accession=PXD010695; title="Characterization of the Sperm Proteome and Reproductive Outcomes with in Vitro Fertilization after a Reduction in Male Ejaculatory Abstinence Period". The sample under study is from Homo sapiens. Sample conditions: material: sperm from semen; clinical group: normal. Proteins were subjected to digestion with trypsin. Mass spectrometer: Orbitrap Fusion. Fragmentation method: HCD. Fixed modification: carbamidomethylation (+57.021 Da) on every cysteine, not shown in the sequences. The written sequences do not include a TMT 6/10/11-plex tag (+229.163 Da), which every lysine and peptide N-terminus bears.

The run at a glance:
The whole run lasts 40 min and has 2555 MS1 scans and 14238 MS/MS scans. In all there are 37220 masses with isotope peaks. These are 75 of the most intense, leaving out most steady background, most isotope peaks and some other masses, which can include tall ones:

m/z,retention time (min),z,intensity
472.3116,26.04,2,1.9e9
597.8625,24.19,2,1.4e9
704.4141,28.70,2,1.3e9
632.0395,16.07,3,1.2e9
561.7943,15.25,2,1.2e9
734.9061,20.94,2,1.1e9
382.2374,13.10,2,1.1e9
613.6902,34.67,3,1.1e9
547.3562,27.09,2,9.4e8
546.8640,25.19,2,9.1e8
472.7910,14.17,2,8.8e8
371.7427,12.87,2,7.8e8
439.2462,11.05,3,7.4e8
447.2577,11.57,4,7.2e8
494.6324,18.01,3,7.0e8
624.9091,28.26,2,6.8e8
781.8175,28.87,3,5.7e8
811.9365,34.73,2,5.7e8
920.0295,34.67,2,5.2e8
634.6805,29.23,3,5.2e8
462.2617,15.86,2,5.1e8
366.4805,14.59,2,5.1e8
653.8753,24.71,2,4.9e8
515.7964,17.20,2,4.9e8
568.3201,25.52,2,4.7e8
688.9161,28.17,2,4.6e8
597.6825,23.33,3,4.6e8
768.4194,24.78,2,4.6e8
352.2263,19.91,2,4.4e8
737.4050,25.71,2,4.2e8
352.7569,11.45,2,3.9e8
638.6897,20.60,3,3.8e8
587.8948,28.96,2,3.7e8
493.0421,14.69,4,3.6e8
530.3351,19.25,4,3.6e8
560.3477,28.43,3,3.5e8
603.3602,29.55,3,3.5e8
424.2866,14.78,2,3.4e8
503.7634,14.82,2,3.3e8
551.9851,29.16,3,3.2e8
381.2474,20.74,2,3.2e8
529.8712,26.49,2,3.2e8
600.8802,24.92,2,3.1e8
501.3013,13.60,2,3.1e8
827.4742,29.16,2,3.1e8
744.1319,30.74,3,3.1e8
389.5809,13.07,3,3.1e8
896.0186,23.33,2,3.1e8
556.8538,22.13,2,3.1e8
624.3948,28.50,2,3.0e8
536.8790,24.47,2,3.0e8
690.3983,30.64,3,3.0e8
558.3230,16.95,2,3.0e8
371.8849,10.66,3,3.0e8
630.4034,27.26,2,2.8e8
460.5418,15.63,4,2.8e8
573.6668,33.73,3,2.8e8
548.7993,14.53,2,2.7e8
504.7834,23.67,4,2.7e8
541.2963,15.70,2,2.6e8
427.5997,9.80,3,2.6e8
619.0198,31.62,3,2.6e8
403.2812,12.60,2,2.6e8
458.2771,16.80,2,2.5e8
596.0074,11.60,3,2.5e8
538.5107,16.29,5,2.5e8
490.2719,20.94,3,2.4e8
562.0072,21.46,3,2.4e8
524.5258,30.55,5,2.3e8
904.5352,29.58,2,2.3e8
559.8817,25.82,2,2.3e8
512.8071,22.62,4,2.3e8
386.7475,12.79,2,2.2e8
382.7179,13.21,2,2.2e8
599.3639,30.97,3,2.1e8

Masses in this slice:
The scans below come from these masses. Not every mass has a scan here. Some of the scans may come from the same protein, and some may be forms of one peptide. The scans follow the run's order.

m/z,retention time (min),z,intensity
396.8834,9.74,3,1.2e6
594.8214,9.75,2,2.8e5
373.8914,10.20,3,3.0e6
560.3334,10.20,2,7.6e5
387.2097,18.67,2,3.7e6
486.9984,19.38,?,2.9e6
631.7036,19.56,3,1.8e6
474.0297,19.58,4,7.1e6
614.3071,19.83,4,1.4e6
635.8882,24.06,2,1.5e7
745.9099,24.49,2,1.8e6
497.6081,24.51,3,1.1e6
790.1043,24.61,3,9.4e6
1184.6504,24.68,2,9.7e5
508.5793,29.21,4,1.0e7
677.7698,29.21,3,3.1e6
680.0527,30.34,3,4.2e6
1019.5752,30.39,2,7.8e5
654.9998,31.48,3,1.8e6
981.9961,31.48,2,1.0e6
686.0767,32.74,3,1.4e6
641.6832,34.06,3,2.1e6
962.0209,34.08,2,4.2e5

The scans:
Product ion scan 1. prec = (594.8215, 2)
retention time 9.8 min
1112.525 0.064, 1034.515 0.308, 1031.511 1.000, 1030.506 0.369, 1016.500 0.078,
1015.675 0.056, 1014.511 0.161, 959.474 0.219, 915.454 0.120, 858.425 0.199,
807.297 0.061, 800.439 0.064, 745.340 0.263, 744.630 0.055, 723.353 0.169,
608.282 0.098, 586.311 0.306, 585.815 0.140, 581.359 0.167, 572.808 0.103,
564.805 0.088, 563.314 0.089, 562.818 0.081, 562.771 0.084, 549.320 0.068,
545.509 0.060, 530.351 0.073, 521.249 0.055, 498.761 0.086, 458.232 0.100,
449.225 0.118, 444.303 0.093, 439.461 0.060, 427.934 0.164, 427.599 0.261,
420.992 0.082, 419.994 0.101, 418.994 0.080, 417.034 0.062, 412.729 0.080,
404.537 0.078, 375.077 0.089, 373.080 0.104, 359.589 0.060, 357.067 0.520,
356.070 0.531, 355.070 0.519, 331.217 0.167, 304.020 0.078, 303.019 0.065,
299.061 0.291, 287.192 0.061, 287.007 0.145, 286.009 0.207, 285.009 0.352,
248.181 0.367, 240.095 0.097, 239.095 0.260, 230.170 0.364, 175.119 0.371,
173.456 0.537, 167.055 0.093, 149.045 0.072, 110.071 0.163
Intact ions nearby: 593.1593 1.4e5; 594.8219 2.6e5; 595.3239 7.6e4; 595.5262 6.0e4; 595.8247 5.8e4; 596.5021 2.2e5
Matched peaks:
imm. H 110.071
y1 175.119
tag ion 230.170
b1 331.217
b2 444.303
b6-H2O²⁺ 449.225
b6²⁺ 458.232
b7-H2O²⁺ 498.761
y4 521.249
b3 581.359
p-H2O²⁺ 585.815
p-NH3²⁺ 586.311
y5 608.282
y6 745.340
y7 858.425
b6 915.454
Candidate: TLHSCSVR, probability 0.99
From: Coatomer subunit beta (COPB1, P53618)

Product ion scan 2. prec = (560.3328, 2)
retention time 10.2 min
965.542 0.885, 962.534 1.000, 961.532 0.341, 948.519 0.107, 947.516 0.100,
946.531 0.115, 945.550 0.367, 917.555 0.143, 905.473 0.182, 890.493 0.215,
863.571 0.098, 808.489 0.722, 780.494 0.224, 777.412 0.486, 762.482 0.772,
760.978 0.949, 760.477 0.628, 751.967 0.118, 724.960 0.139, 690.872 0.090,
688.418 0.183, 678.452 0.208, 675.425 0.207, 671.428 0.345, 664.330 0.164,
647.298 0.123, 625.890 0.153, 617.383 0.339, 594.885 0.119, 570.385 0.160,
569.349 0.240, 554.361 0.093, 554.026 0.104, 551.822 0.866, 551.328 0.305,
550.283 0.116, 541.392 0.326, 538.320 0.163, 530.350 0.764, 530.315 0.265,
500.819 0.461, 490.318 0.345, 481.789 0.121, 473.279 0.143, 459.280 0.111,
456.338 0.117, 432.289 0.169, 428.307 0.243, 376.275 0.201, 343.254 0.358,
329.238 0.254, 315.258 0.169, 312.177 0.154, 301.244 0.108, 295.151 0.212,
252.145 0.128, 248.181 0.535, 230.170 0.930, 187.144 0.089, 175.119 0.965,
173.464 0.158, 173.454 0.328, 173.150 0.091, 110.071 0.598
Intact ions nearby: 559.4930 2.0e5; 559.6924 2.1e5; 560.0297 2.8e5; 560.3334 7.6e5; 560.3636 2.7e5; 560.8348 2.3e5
Matched peaks:
imm. H 110.071
y1 175.119
tag ion 230.170
y2-NH3 295.151
y2 312.177
a1 315.258
b1 343.254
b2 456.338
b6²⁺ 473.279
y4 550.283
p-H2O²⁺ 551.328
p-NH3²⁺ 551.822
b3 570.385
y5-NH3 647.298
y5 664.330
b4 671.428
y6 777.412
a5 780.494
b5 808.489
a6 917.555
b6 945.550
Candidate: LLNTHHR, probability 0.99
From: Stromal cell-derived factor 2-like protein 1 (SDF2L1, Q9HCN8)

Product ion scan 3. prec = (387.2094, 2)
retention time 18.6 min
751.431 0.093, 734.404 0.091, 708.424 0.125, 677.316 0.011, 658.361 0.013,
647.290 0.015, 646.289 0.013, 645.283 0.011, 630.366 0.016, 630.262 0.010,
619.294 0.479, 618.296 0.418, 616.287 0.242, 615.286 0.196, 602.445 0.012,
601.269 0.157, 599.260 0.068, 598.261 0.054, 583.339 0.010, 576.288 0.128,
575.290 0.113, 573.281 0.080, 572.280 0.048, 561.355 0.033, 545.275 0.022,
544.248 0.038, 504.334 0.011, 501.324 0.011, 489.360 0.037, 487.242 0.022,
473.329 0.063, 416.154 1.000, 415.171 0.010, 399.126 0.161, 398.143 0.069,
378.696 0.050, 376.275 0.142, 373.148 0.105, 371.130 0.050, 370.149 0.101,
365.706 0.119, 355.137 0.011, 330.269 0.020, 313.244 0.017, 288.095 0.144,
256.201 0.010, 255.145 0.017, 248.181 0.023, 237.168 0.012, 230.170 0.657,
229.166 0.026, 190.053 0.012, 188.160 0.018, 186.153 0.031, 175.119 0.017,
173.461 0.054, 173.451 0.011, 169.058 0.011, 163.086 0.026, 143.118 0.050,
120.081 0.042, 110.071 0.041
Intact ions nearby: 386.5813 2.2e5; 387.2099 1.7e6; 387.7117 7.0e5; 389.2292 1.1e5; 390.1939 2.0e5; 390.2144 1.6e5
Matched peaks: nothing assigned
Candidate: no confident match

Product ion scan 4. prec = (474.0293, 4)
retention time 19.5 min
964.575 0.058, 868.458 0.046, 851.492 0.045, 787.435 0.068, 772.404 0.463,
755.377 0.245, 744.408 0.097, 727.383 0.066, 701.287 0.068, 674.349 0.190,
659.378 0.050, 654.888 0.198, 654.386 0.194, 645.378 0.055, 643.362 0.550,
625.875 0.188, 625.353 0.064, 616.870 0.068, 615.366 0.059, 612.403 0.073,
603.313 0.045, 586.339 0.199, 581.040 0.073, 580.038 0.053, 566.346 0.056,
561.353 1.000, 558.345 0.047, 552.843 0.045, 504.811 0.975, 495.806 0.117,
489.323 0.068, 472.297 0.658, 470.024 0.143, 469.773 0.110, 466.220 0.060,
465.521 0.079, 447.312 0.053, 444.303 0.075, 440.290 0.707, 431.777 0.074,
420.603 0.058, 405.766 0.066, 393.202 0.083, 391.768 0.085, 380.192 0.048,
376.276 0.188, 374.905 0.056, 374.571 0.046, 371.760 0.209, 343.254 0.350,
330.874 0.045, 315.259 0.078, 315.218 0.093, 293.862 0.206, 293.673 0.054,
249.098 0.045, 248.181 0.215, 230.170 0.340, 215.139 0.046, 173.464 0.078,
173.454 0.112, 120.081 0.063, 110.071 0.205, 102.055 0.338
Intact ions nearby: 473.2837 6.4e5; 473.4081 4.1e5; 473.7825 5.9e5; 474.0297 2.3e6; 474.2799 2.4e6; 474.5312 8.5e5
Matched peaks:
imm. E 102.055
imm. H 110.071
tag ion 230.170
y5³⁺ 293.862
y3²⁺ 315.218
a1 315.259
b1 343.254
y4²⁺ 371.760
y7³⁺ 374.571
y7³⁺+i 374.905
y1 376.276
internal-LEH 380.192
y5-NH3²⁺ 431.777
y5²⁺ 440.290
a2 444.303
p-NH3⁴⁺ 469.773
p-NH3⁴⁺+i 470.024
b2 472.297
y6-H2O²⁺ 495.806
y6²⁺ 504.811
y7-NH3²⁺ 552.843
a3 558.345
y7²⁺ 561.353
b3 586.339
y3-NH3 612.403
a4 615.366
y8-H2O²⁺ 616.870
b4-H2O 625.353
y8²⁺ 625.875
b4 643.362
y9-H2O²⁺ 645.378
y9²⁺ 654.386
y9²⁺+i 654.888
a5 744.408
b5-NH3 755.377
b5 772.404
b6-NH3 868.458
Candidate: LENGELEHIRPK, probability 0.99
From: Platelet-activating factor acetylhydrolase IB subunit alpha1 (PAFAH1B3, Q15102)

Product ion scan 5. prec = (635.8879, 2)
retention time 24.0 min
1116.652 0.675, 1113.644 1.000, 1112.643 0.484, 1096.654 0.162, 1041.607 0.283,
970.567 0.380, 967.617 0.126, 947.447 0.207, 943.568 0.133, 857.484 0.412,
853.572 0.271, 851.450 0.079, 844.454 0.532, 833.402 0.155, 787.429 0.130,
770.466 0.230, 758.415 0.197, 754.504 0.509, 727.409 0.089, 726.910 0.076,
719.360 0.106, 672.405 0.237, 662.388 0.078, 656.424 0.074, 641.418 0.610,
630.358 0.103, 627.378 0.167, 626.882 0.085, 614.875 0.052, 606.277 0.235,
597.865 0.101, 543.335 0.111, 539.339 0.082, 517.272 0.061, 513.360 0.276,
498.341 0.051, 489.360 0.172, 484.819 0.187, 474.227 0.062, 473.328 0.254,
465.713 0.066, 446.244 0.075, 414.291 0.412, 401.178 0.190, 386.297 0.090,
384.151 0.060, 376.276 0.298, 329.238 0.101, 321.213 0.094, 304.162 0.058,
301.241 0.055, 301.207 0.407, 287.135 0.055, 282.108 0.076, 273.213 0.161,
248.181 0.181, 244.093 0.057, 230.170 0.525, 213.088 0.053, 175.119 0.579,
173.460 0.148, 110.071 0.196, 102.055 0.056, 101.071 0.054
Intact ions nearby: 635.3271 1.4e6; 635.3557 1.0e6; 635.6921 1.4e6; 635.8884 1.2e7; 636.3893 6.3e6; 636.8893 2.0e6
Matched peaks:
imm. Q 101.071
imm. E 102.055
y1 175.119
tag ion 230.170
a1 273.213
y2-NH3 287.135
b1 301.207
y2 304.162
a2 386.297
y3-NH3 401.178
b2 414.291
b3 513.360
y4 517.272
p-H2O²⁺ 626.882
p-NH3²⁺ 627.378
y5 630.358
b4 641.418
b5 754.504
y6 758.415
b6 853.572
y7 857.484
b7 967.617
y8 970.567
b8 1096.654
Candidate: AIVQLVNER, probability 0.99
From: Platelet-activating factor acetylhydrolase IB subunit alpha1 (PAFAH1B3, Q15102)

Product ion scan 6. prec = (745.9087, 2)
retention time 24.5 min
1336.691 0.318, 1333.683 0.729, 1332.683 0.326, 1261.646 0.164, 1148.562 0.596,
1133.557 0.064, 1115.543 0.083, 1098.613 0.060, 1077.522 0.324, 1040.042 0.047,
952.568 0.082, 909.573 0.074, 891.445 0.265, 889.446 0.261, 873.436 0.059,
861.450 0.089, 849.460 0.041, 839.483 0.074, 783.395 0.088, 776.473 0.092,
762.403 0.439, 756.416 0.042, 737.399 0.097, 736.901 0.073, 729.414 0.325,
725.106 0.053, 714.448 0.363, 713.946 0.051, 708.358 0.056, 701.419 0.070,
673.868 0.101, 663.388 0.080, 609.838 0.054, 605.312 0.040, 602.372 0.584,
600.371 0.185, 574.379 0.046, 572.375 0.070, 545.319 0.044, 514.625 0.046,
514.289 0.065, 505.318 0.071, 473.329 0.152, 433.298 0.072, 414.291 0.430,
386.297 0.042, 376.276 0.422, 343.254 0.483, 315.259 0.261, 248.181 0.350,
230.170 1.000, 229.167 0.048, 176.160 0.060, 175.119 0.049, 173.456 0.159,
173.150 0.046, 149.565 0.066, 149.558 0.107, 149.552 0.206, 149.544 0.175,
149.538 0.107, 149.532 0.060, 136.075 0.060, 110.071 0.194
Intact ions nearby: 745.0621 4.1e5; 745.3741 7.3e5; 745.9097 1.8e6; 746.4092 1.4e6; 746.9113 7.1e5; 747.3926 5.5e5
Matched peaks:
tag ion 230.170
a1 315.259
b1 343.254
y1 376.276
a2 386.297
b2 414.291
y2 505.318
a3 572.375
b3 600.371
y3 602.372
a4 701.419
b4 729.414
p-H2O²⁺ 736.901
p-NH3²⁺ 737.399
y4 762.403
a5 861.450
y5-H2O 873.436
b5 889.446
y5 891.445
y6 1077.522
b7 1115.543
y7 1148.562
Candidate: IAWECPEK, probability 0.99
From: (E3-independent) E2 ubiquitin-conjugating enzyme (UBE2O, Q9C0C9)

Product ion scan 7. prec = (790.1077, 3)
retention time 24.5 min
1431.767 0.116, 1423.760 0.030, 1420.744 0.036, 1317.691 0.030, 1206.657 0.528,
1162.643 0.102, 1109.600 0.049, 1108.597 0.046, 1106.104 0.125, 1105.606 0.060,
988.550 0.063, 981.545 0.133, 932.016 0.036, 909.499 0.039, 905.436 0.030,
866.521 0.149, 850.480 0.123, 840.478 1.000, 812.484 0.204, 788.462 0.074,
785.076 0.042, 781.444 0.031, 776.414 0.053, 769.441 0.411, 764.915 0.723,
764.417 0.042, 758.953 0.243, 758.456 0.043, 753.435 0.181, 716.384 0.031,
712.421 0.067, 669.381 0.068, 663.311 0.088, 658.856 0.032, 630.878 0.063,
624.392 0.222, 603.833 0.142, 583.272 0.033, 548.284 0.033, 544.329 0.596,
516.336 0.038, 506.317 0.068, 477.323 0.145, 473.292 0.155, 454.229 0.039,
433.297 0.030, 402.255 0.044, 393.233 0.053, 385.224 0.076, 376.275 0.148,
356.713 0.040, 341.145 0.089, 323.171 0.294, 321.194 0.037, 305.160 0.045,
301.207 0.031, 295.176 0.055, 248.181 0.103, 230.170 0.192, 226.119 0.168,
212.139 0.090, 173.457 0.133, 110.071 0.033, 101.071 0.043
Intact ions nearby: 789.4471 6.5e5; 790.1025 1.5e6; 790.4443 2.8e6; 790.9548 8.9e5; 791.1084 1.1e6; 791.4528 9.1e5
Matched peaks:
imm. Q 101.071
internal-PQ 226.119
tag ion 230.170
b1 301.207
internal-PPQ 323.171
internal-PQD 341.145
y1 376.275
b2 402.255
internal-PQDL 454.229
b3 473.292
y2 477.323
a4 516.336
b4 544.329
internal-PPQPQ 548.284
internal-PQDLE 583.272
y8²⁺ 603.833
y3 624.392
y9-H2O²⁺ 658.856
internal-PPQPQD 663.311
b6 712.421
y10²⁺ 716.384
y4 753.435
y11²⁺ 764.915
b7 769.441
a8 812.484
b8 840.478
y5 866.521
y6 981.545
y7 1109.600
b11 1162.643
y8 1206.657
y9-NH3 1317.691
y10 1431.767
Candidate: ATAAPAGAPPQPQDLEFTK, probability 0.90
From: Cytochrome b-c1 complex subunit 2, mitochondrial (UQCRC2, P22695)

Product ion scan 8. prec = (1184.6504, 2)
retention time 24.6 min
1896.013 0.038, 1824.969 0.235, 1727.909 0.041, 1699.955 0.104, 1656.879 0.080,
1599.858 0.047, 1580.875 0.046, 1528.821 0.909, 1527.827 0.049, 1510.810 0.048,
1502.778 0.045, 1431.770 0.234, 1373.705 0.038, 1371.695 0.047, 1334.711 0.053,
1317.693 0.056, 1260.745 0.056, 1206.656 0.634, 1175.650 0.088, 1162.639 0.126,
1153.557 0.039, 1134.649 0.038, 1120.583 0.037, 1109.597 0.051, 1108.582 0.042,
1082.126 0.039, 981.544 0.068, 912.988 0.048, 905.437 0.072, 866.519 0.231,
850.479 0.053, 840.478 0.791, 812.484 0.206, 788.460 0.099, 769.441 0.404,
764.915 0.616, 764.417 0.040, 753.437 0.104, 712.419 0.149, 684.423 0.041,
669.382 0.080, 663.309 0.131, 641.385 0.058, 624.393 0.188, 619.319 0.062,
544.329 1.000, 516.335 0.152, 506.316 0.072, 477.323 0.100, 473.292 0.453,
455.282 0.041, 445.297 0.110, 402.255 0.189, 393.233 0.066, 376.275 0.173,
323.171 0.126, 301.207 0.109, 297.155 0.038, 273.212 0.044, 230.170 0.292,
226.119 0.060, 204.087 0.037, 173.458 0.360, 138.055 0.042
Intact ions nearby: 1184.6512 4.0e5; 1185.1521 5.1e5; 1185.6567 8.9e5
Same neutral mass as scan 7, in a different charge state and at about the same time. Shared peaks include that scan's y3, y4, y5, y6, y7, y8, y10 and y11²⁺.
Matched peaks:
internal-PQ 226.119
tag ion 230.170
a1 273.212
internal-APAG 297.155
b1 301.207
internal-PPQ 323.171
y1 376.275
b2 402.255
a3 445.297
b3-H2O 455.282
b3 473.292
y2 477.323
a4 516.335
b4 544.329
y3 624.393
b5 641.385
internal-PPQPQD 663.309
a6 684.423
b6 712.419
y4 753.437
y11²⁺ 764.915
b7 769.441
a8 812.484
b8 840.478
y5 866.519
y15²⁺ 912.988
y6 981.544
y7 1109.597
a11 1134.649
b11 1162.639
p-H2O²⁺ 1175.650
y8 1206.656
y9-NH3 1317.693
y9 1334.711
y10 1431.770
b14 1502.778
y11-H2O 1510.810
y11 1528.821
y12 1599.858
y13 1656.879
y14 1727.909
y15 1824.969
y16 1896.013
Candidate: ATAAPAGAPPQPQDLEFTK, probability 0.99
From: Cytochrome b-c1 complex subunit 2, mitochondrial (UQCRC2, P22695)

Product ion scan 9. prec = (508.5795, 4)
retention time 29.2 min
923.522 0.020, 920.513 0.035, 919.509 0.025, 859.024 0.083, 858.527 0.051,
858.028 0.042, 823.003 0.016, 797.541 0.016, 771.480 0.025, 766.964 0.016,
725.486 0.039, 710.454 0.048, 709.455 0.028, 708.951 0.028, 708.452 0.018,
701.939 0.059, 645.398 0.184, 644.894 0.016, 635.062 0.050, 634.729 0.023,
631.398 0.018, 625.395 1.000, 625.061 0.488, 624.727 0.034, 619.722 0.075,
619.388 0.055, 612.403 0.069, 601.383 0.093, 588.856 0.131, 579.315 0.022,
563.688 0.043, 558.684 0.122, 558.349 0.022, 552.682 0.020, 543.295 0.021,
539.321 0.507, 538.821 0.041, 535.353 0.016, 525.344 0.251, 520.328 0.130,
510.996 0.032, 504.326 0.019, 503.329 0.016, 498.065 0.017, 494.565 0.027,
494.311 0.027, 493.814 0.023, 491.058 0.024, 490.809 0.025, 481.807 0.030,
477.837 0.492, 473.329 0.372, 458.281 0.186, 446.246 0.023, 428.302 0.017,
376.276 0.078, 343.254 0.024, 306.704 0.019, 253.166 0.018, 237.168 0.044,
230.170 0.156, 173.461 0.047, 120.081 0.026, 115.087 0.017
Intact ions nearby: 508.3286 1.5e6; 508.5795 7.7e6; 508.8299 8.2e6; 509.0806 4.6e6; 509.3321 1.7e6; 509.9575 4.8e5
Matched peaks:
imm. F 120.081
tag ion 230.170
y2²⁺ 237.168
y3-NH3²⁺ 306.704
b1 343.254
y1 376.276
y5²⁺ 428.302
b2 458.281
y2 473.329
y6²⁺ 477.837
b4²⁺ 481.807
p-NH3⁴⁺ 504.326
b9³⁺ 520.328
y9³⁺ 525.344
y7²⁺ 535.353
b5²⁺ 539.321
b10³⁺ 552.682
y10³⁺ 563.688
b6²⁺ 588.856
y3-NH3 612.403
b7²⁺ 645.398
b8²⁺ 701.939
y4-NH3 725.486
b9-NH3²⁺ 771.480
Candidate: LDFKDVLLRPK, probability 0.99
From: GMP reductase 2 (GMPR2, Q9P2T1) (or a close relative)

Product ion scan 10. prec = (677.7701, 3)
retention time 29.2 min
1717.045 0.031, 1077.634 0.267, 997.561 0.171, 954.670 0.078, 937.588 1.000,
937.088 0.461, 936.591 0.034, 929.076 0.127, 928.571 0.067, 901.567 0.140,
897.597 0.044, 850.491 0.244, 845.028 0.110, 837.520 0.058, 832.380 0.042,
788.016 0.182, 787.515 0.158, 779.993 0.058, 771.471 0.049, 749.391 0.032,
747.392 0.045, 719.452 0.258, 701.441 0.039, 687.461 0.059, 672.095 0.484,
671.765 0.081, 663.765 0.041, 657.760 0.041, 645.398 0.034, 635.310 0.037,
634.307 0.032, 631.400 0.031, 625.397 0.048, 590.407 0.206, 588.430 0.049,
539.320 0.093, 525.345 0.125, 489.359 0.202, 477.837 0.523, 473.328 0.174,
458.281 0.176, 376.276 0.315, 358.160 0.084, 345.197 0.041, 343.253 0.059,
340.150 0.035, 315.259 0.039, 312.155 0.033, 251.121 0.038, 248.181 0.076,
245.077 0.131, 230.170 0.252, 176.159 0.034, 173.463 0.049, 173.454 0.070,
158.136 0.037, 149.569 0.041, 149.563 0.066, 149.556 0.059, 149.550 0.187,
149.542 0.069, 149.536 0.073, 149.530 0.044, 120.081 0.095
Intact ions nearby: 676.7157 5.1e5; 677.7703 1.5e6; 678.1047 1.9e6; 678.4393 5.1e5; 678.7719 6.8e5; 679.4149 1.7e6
The same neutral mass as scan 9, at another charge and at about the same time. Shared peaks include that scan's b1, b2, b5²⁺, b7²⁺, y1, y2, y6²⁺ and y9³⁺.
Matched peaks:
imm. F 120.081
tag ion 230.170
a1 315.259
b1 343.253
y1 376.276
b2 458.281
y2 473.328
y6²⁺ 477.837
y9³⁺ 525.345
b5²⁺ 539.320
b7²⁺ 645.398
p-H2O³⁺ 671.765
p-NH3³⁺ 672.095
b9-NH3²⁺ 771.471
b9²⁺ 779.993
y9²⁺ 787.515
y9²⁺+i 788.016
y10²⁺ 845.028
y6 954.670
b5 1077.634
Candidate: LDFKDVLLRPK, probability 0.99
From: GMP reductase 2 (GMPR2, Q9P2T1) (or a close relative)

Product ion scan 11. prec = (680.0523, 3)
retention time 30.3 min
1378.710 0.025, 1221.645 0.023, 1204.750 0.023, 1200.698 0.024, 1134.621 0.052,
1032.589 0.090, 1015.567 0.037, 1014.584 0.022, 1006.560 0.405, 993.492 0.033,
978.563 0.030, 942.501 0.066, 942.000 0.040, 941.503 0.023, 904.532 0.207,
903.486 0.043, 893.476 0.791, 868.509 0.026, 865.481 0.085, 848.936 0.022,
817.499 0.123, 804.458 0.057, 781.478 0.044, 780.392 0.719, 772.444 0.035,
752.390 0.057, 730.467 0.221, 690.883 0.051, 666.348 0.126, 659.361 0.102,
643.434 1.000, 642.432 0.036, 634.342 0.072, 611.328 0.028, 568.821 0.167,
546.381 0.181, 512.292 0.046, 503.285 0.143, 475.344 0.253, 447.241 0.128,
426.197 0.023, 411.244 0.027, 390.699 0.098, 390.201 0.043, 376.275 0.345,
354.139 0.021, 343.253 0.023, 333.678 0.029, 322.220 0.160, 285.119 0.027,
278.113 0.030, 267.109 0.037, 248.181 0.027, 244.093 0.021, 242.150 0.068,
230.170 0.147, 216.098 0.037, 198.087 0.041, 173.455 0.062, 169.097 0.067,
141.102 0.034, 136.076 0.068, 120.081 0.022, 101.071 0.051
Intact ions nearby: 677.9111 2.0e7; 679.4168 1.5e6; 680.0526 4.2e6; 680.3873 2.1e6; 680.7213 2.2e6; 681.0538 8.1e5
Matched peaks:
imm. Q 101.071
imm. Y 136.076
internal-PA-CO 141.102
internal-PA 169.097
internal-QS-H2O 198.087
internal-QS 216.098
tag ion 230.170
internal-LQ 242.150
internal-YN 278.113
y4²⁺ 322.220
y1 376.275
b1 390.201
y2 475.344
b2 503.285
y3 546.381
y4 643.434
b3 666.348
y5 730.467
b4 780.392
y6 817.499
a5 865.481
b5 893.476
y7 904.532
a6 978.563
b6 1006.560
y8-H2O 1014.584
y8-NH3 1015.567
y8 1032.589
b7 1134.621
b8 1221.645
Candidate: CIYNLLQSSSPAVK, probability 0.99
From: Coatomer subunit beta (COPB1, P53618)

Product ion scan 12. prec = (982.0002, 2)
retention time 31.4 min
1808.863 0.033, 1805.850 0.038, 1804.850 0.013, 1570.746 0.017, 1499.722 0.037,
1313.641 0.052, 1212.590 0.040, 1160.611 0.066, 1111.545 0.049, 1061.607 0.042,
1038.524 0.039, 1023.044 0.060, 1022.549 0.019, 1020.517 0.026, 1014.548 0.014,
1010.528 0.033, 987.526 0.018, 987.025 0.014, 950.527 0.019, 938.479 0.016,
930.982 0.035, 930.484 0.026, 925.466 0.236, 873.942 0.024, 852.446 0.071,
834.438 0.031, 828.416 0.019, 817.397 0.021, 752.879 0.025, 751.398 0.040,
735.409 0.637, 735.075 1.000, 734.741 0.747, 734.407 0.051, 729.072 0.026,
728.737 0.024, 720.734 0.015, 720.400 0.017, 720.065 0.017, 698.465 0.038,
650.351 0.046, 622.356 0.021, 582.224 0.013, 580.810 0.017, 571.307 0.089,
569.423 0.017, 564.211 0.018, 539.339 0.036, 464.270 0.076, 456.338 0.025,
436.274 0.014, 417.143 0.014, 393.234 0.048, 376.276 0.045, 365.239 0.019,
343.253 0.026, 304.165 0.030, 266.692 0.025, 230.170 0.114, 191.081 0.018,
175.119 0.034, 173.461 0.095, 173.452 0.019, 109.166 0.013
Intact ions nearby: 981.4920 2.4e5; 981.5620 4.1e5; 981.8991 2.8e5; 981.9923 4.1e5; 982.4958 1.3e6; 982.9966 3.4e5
Matched peaks:
tag ion 230.170
a1 365.239
y1 376.276
b1 393.234
a2 436.274
b2 464.270
y2 539.339
a3 622.356
b3 650.351
b4 751.398
y4 828.416
b5-H2O 834.438
b5 852.446
y5 925.466
a6 1010.528
b6-H2O 1020.517
b6 1038.524
y6 1111.545
y7 1212.590
y8 1313.641
y9 1499.722
y10 1570.746
Candidate: YAWTTWPCEYK, probability 0.99
From: Sialate O-acetylesterase (SIAE, Q9HAT2)

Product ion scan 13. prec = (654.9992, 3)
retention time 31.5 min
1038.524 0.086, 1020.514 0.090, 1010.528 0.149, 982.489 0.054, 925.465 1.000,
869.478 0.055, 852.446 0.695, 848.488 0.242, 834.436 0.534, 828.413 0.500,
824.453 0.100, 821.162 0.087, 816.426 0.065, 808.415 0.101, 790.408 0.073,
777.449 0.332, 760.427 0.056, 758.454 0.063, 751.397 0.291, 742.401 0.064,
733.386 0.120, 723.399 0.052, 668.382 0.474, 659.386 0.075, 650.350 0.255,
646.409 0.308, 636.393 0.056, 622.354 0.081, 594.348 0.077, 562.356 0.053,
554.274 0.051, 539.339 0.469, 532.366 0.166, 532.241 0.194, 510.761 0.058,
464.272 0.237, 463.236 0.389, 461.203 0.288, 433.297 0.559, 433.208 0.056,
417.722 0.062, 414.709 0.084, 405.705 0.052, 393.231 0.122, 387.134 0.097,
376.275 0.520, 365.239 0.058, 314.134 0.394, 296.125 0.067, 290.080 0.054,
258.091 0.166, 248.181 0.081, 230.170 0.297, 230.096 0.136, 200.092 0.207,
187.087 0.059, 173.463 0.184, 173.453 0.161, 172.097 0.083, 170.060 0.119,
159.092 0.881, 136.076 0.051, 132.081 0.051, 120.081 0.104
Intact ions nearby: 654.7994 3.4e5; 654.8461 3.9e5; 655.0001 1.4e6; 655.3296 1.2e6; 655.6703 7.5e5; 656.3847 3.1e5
Same neutral mass as scan 12, at another charge and at about the same time. Recurring here: that scan's b3, b4, b5, b6, y1, y2, y4 and y5.
Matched peaks:
imm. Y 136.076
imm. W 159.092
internal-PC-CO 230.096
tag ion 230.170
internal-PC 258.091
internal-CE 290.080
a1 365.239
y1 376.275
internal-PCE 387.134
b1 393.231
y4-H2O²⁺ 405.705
y4²⁺ 414.709
y5²⁺ 463.236
b2 464.272
y2 539.339
a3 622.354
b3 650.350
y3 668.382
a4 723.399
b4-H2O 733.386
b4 751.397
a5 824.453
y4 828.413
b5-H2O 834.436
b5 852.446
y5 925.465
a6 1010.528
b6-H2O 1020.514
b6 1038.524
Candidate: YAWTTWPCEYK, probability 0.99
From: Sialate O-acetylesterase (SIAE, Q9HAT2)

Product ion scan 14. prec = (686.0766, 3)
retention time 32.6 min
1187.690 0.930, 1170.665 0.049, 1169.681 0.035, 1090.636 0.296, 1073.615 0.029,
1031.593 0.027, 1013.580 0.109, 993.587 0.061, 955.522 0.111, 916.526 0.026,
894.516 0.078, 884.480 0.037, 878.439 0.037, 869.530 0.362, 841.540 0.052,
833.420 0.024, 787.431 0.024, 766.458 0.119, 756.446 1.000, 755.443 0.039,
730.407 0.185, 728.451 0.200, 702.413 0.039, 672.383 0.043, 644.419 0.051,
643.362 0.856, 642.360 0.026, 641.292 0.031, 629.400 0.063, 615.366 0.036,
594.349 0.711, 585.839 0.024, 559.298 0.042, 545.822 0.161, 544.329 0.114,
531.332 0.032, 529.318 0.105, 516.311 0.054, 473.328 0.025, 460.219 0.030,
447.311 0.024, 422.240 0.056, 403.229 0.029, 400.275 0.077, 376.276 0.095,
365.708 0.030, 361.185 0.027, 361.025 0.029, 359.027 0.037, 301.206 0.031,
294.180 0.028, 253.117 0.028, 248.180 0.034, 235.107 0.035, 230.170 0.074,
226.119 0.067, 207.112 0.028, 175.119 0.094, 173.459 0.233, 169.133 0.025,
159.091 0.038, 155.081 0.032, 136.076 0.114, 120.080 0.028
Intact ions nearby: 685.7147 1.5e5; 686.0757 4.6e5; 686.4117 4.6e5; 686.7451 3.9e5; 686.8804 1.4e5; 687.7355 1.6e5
Matched peaks:
y1 175.119
tag ion 230.170
internal-PPV 294.180
b1 301.206
b2 400.275
y3 403.229
internal-PPVQ 422.240
y4 516.311
b3 529.318
y9²⁺ 545.822
internal-PPVQH 559.298
y10-NH3²⁺ 585.839
y10²⁺ 594.349
a4 615.366
y5 629.400
b4 643.362
internal-PPVQHI 672.383
a5 728.451
y13-H2O²⁺ 755.443
b5 756.446
y6 766.458
a6 841.540
b6 869.530
y7 894.516
y8 993.587
y9-NH3 1073.615
y9 1090.636
y10-H2O 1169.681
y10-NH3 1170.665
y10 1187.690
Candidate: AVENLIPPVQHILLDR, probability 0.99
From: WD repeat-containing protein 7 (WDR7, Q9Y4E6)

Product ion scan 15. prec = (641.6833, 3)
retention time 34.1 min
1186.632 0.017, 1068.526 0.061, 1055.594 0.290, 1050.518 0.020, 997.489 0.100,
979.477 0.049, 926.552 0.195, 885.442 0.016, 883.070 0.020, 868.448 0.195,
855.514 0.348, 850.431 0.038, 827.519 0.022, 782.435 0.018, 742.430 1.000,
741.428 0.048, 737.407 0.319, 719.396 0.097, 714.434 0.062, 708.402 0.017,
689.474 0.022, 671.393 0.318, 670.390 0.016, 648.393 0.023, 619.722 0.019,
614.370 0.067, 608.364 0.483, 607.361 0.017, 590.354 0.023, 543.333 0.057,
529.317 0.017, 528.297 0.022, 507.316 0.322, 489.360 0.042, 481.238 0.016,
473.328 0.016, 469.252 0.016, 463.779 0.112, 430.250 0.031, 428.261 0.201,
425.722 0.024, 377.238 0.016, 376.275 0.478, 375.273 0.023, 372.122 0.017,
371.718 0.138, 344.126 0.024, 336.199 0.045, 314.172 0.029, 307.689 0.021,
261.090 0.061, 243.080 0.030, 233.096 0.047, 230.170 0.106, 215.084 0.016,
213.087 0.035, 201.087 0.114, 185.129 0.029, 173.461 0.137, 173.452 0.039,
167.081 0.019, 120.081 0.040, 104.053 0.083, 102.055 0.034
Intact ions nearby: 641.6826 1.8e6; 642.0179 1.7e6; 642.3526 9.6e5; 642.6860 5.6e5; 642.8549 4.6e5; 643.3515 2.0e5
Matched peaks:
imm. E 102.055
imm. M 104.053
internal-LA 185.129
internal-AE 201.087
internal-TM-H2O 215.084
tag ion 230.170
internal-TM 233.096
internal-EM-H2O 243.080
internal-EM 261.090
internal-ELA 314.172
y1 376.275
y5-H2O²⁺ 425.722
b2 430.250
y2 507.316
b3 543.333
y3-H2O 590.354
y3 608.364
b4 614.370
b5 671.393
a6 714.434
y4-H2O 719.396
y4 737.407
b6 742.430
a7 827.519
y5-H2O 850.431
b7 855.514
y5 868.448
b8 926.552
y6-H2O 979.477
y6 997.489
y7-H2O 1050.518
b9 1055.594
y7 1068.526
b10 1186.632
Candidate: AELAGALAEMETMK, probability 0.99
From: Rab GTPase-binding effector protein 2 (RABEP2, Q9H5N1)

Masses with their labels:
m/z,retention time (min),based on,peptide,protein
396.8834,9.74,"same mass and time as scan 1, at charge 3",TLHSCSVR,COPB1
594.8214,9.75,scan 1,TLHSCSVR,COPB1
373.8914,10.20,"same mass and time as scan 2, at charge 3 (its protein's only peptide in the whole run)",LLNTHHR,SDF2L1 (rests on one peptide)
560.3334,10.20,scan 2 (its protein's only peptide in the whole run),LLNTHHR,SDF2L1 (rests on one peptide)
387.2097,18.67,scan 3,no label,-
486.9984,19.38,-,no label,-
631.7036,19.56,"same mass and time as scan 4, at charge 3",LENGELEHIRPK,PAFAH1B3
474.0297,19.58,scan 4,LENGELEHIRPK,PAFAH1B3
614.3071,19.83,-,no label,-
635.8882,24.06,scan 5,AIVQLVNER,PAFAH1B3
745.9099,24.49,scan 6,IAWECPEK,UBE2O
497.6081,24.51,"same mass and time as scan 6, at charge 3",IAWECPEK,UBE2O
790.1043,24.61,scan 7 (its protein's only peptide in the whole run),ATAAPAGAPPQPQDLEFTK,UQCRC2 (rests on one peptide)
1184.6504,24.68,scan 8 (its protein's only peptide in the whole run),ATAAPAGAPPQPQDLEFTK,UQCRC2 (rests on one peptide)
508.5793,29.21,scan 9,LDFKDVLLRPK,GMPR2 (or a close relative)
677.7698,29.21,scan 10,LDFKDVLLRPK,GMPR2 (or a close relative)
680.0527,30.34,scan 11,CIYNLLQSSSPAVK,COPB1
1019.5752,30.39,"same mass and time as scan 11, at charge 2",CIYNLLQSSSPAVK,COPB1
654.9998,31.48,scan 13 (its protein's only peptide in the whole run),YAWTTWPCEYK,SIAE (rests on one peptide)
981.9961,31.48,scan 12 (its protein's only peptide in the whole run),YAWTTWPCEYK,SIAE (rests on one peptide)
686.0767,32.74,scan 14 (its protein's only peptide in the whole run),AVENLIPPVQHILLDR,WDR7 (rests on one peptide)
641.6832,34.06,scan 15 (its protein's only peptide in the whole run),AELAGALAEMETMK,RABEP2 (rests on one peptide)
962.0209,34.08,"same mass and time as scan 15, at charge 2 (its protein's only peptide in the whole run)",AELAGALAEMETMK,RABEP2 (rests on one peptide)

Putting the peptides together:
- Scans 1 and 11: 2 peptides of Coatomer subunit beta (COPB1, P53618). These scans cover residues 248-261 and 386-393 of its 953 residues.
- Scans 4 and 5: 2 peptides of Platelet-activating factor acetylhydrolase IB subunit alpha1 (PAFAH1B3, Q15102). These scans cover residues 84-95 and 119-127 of its 231 residues.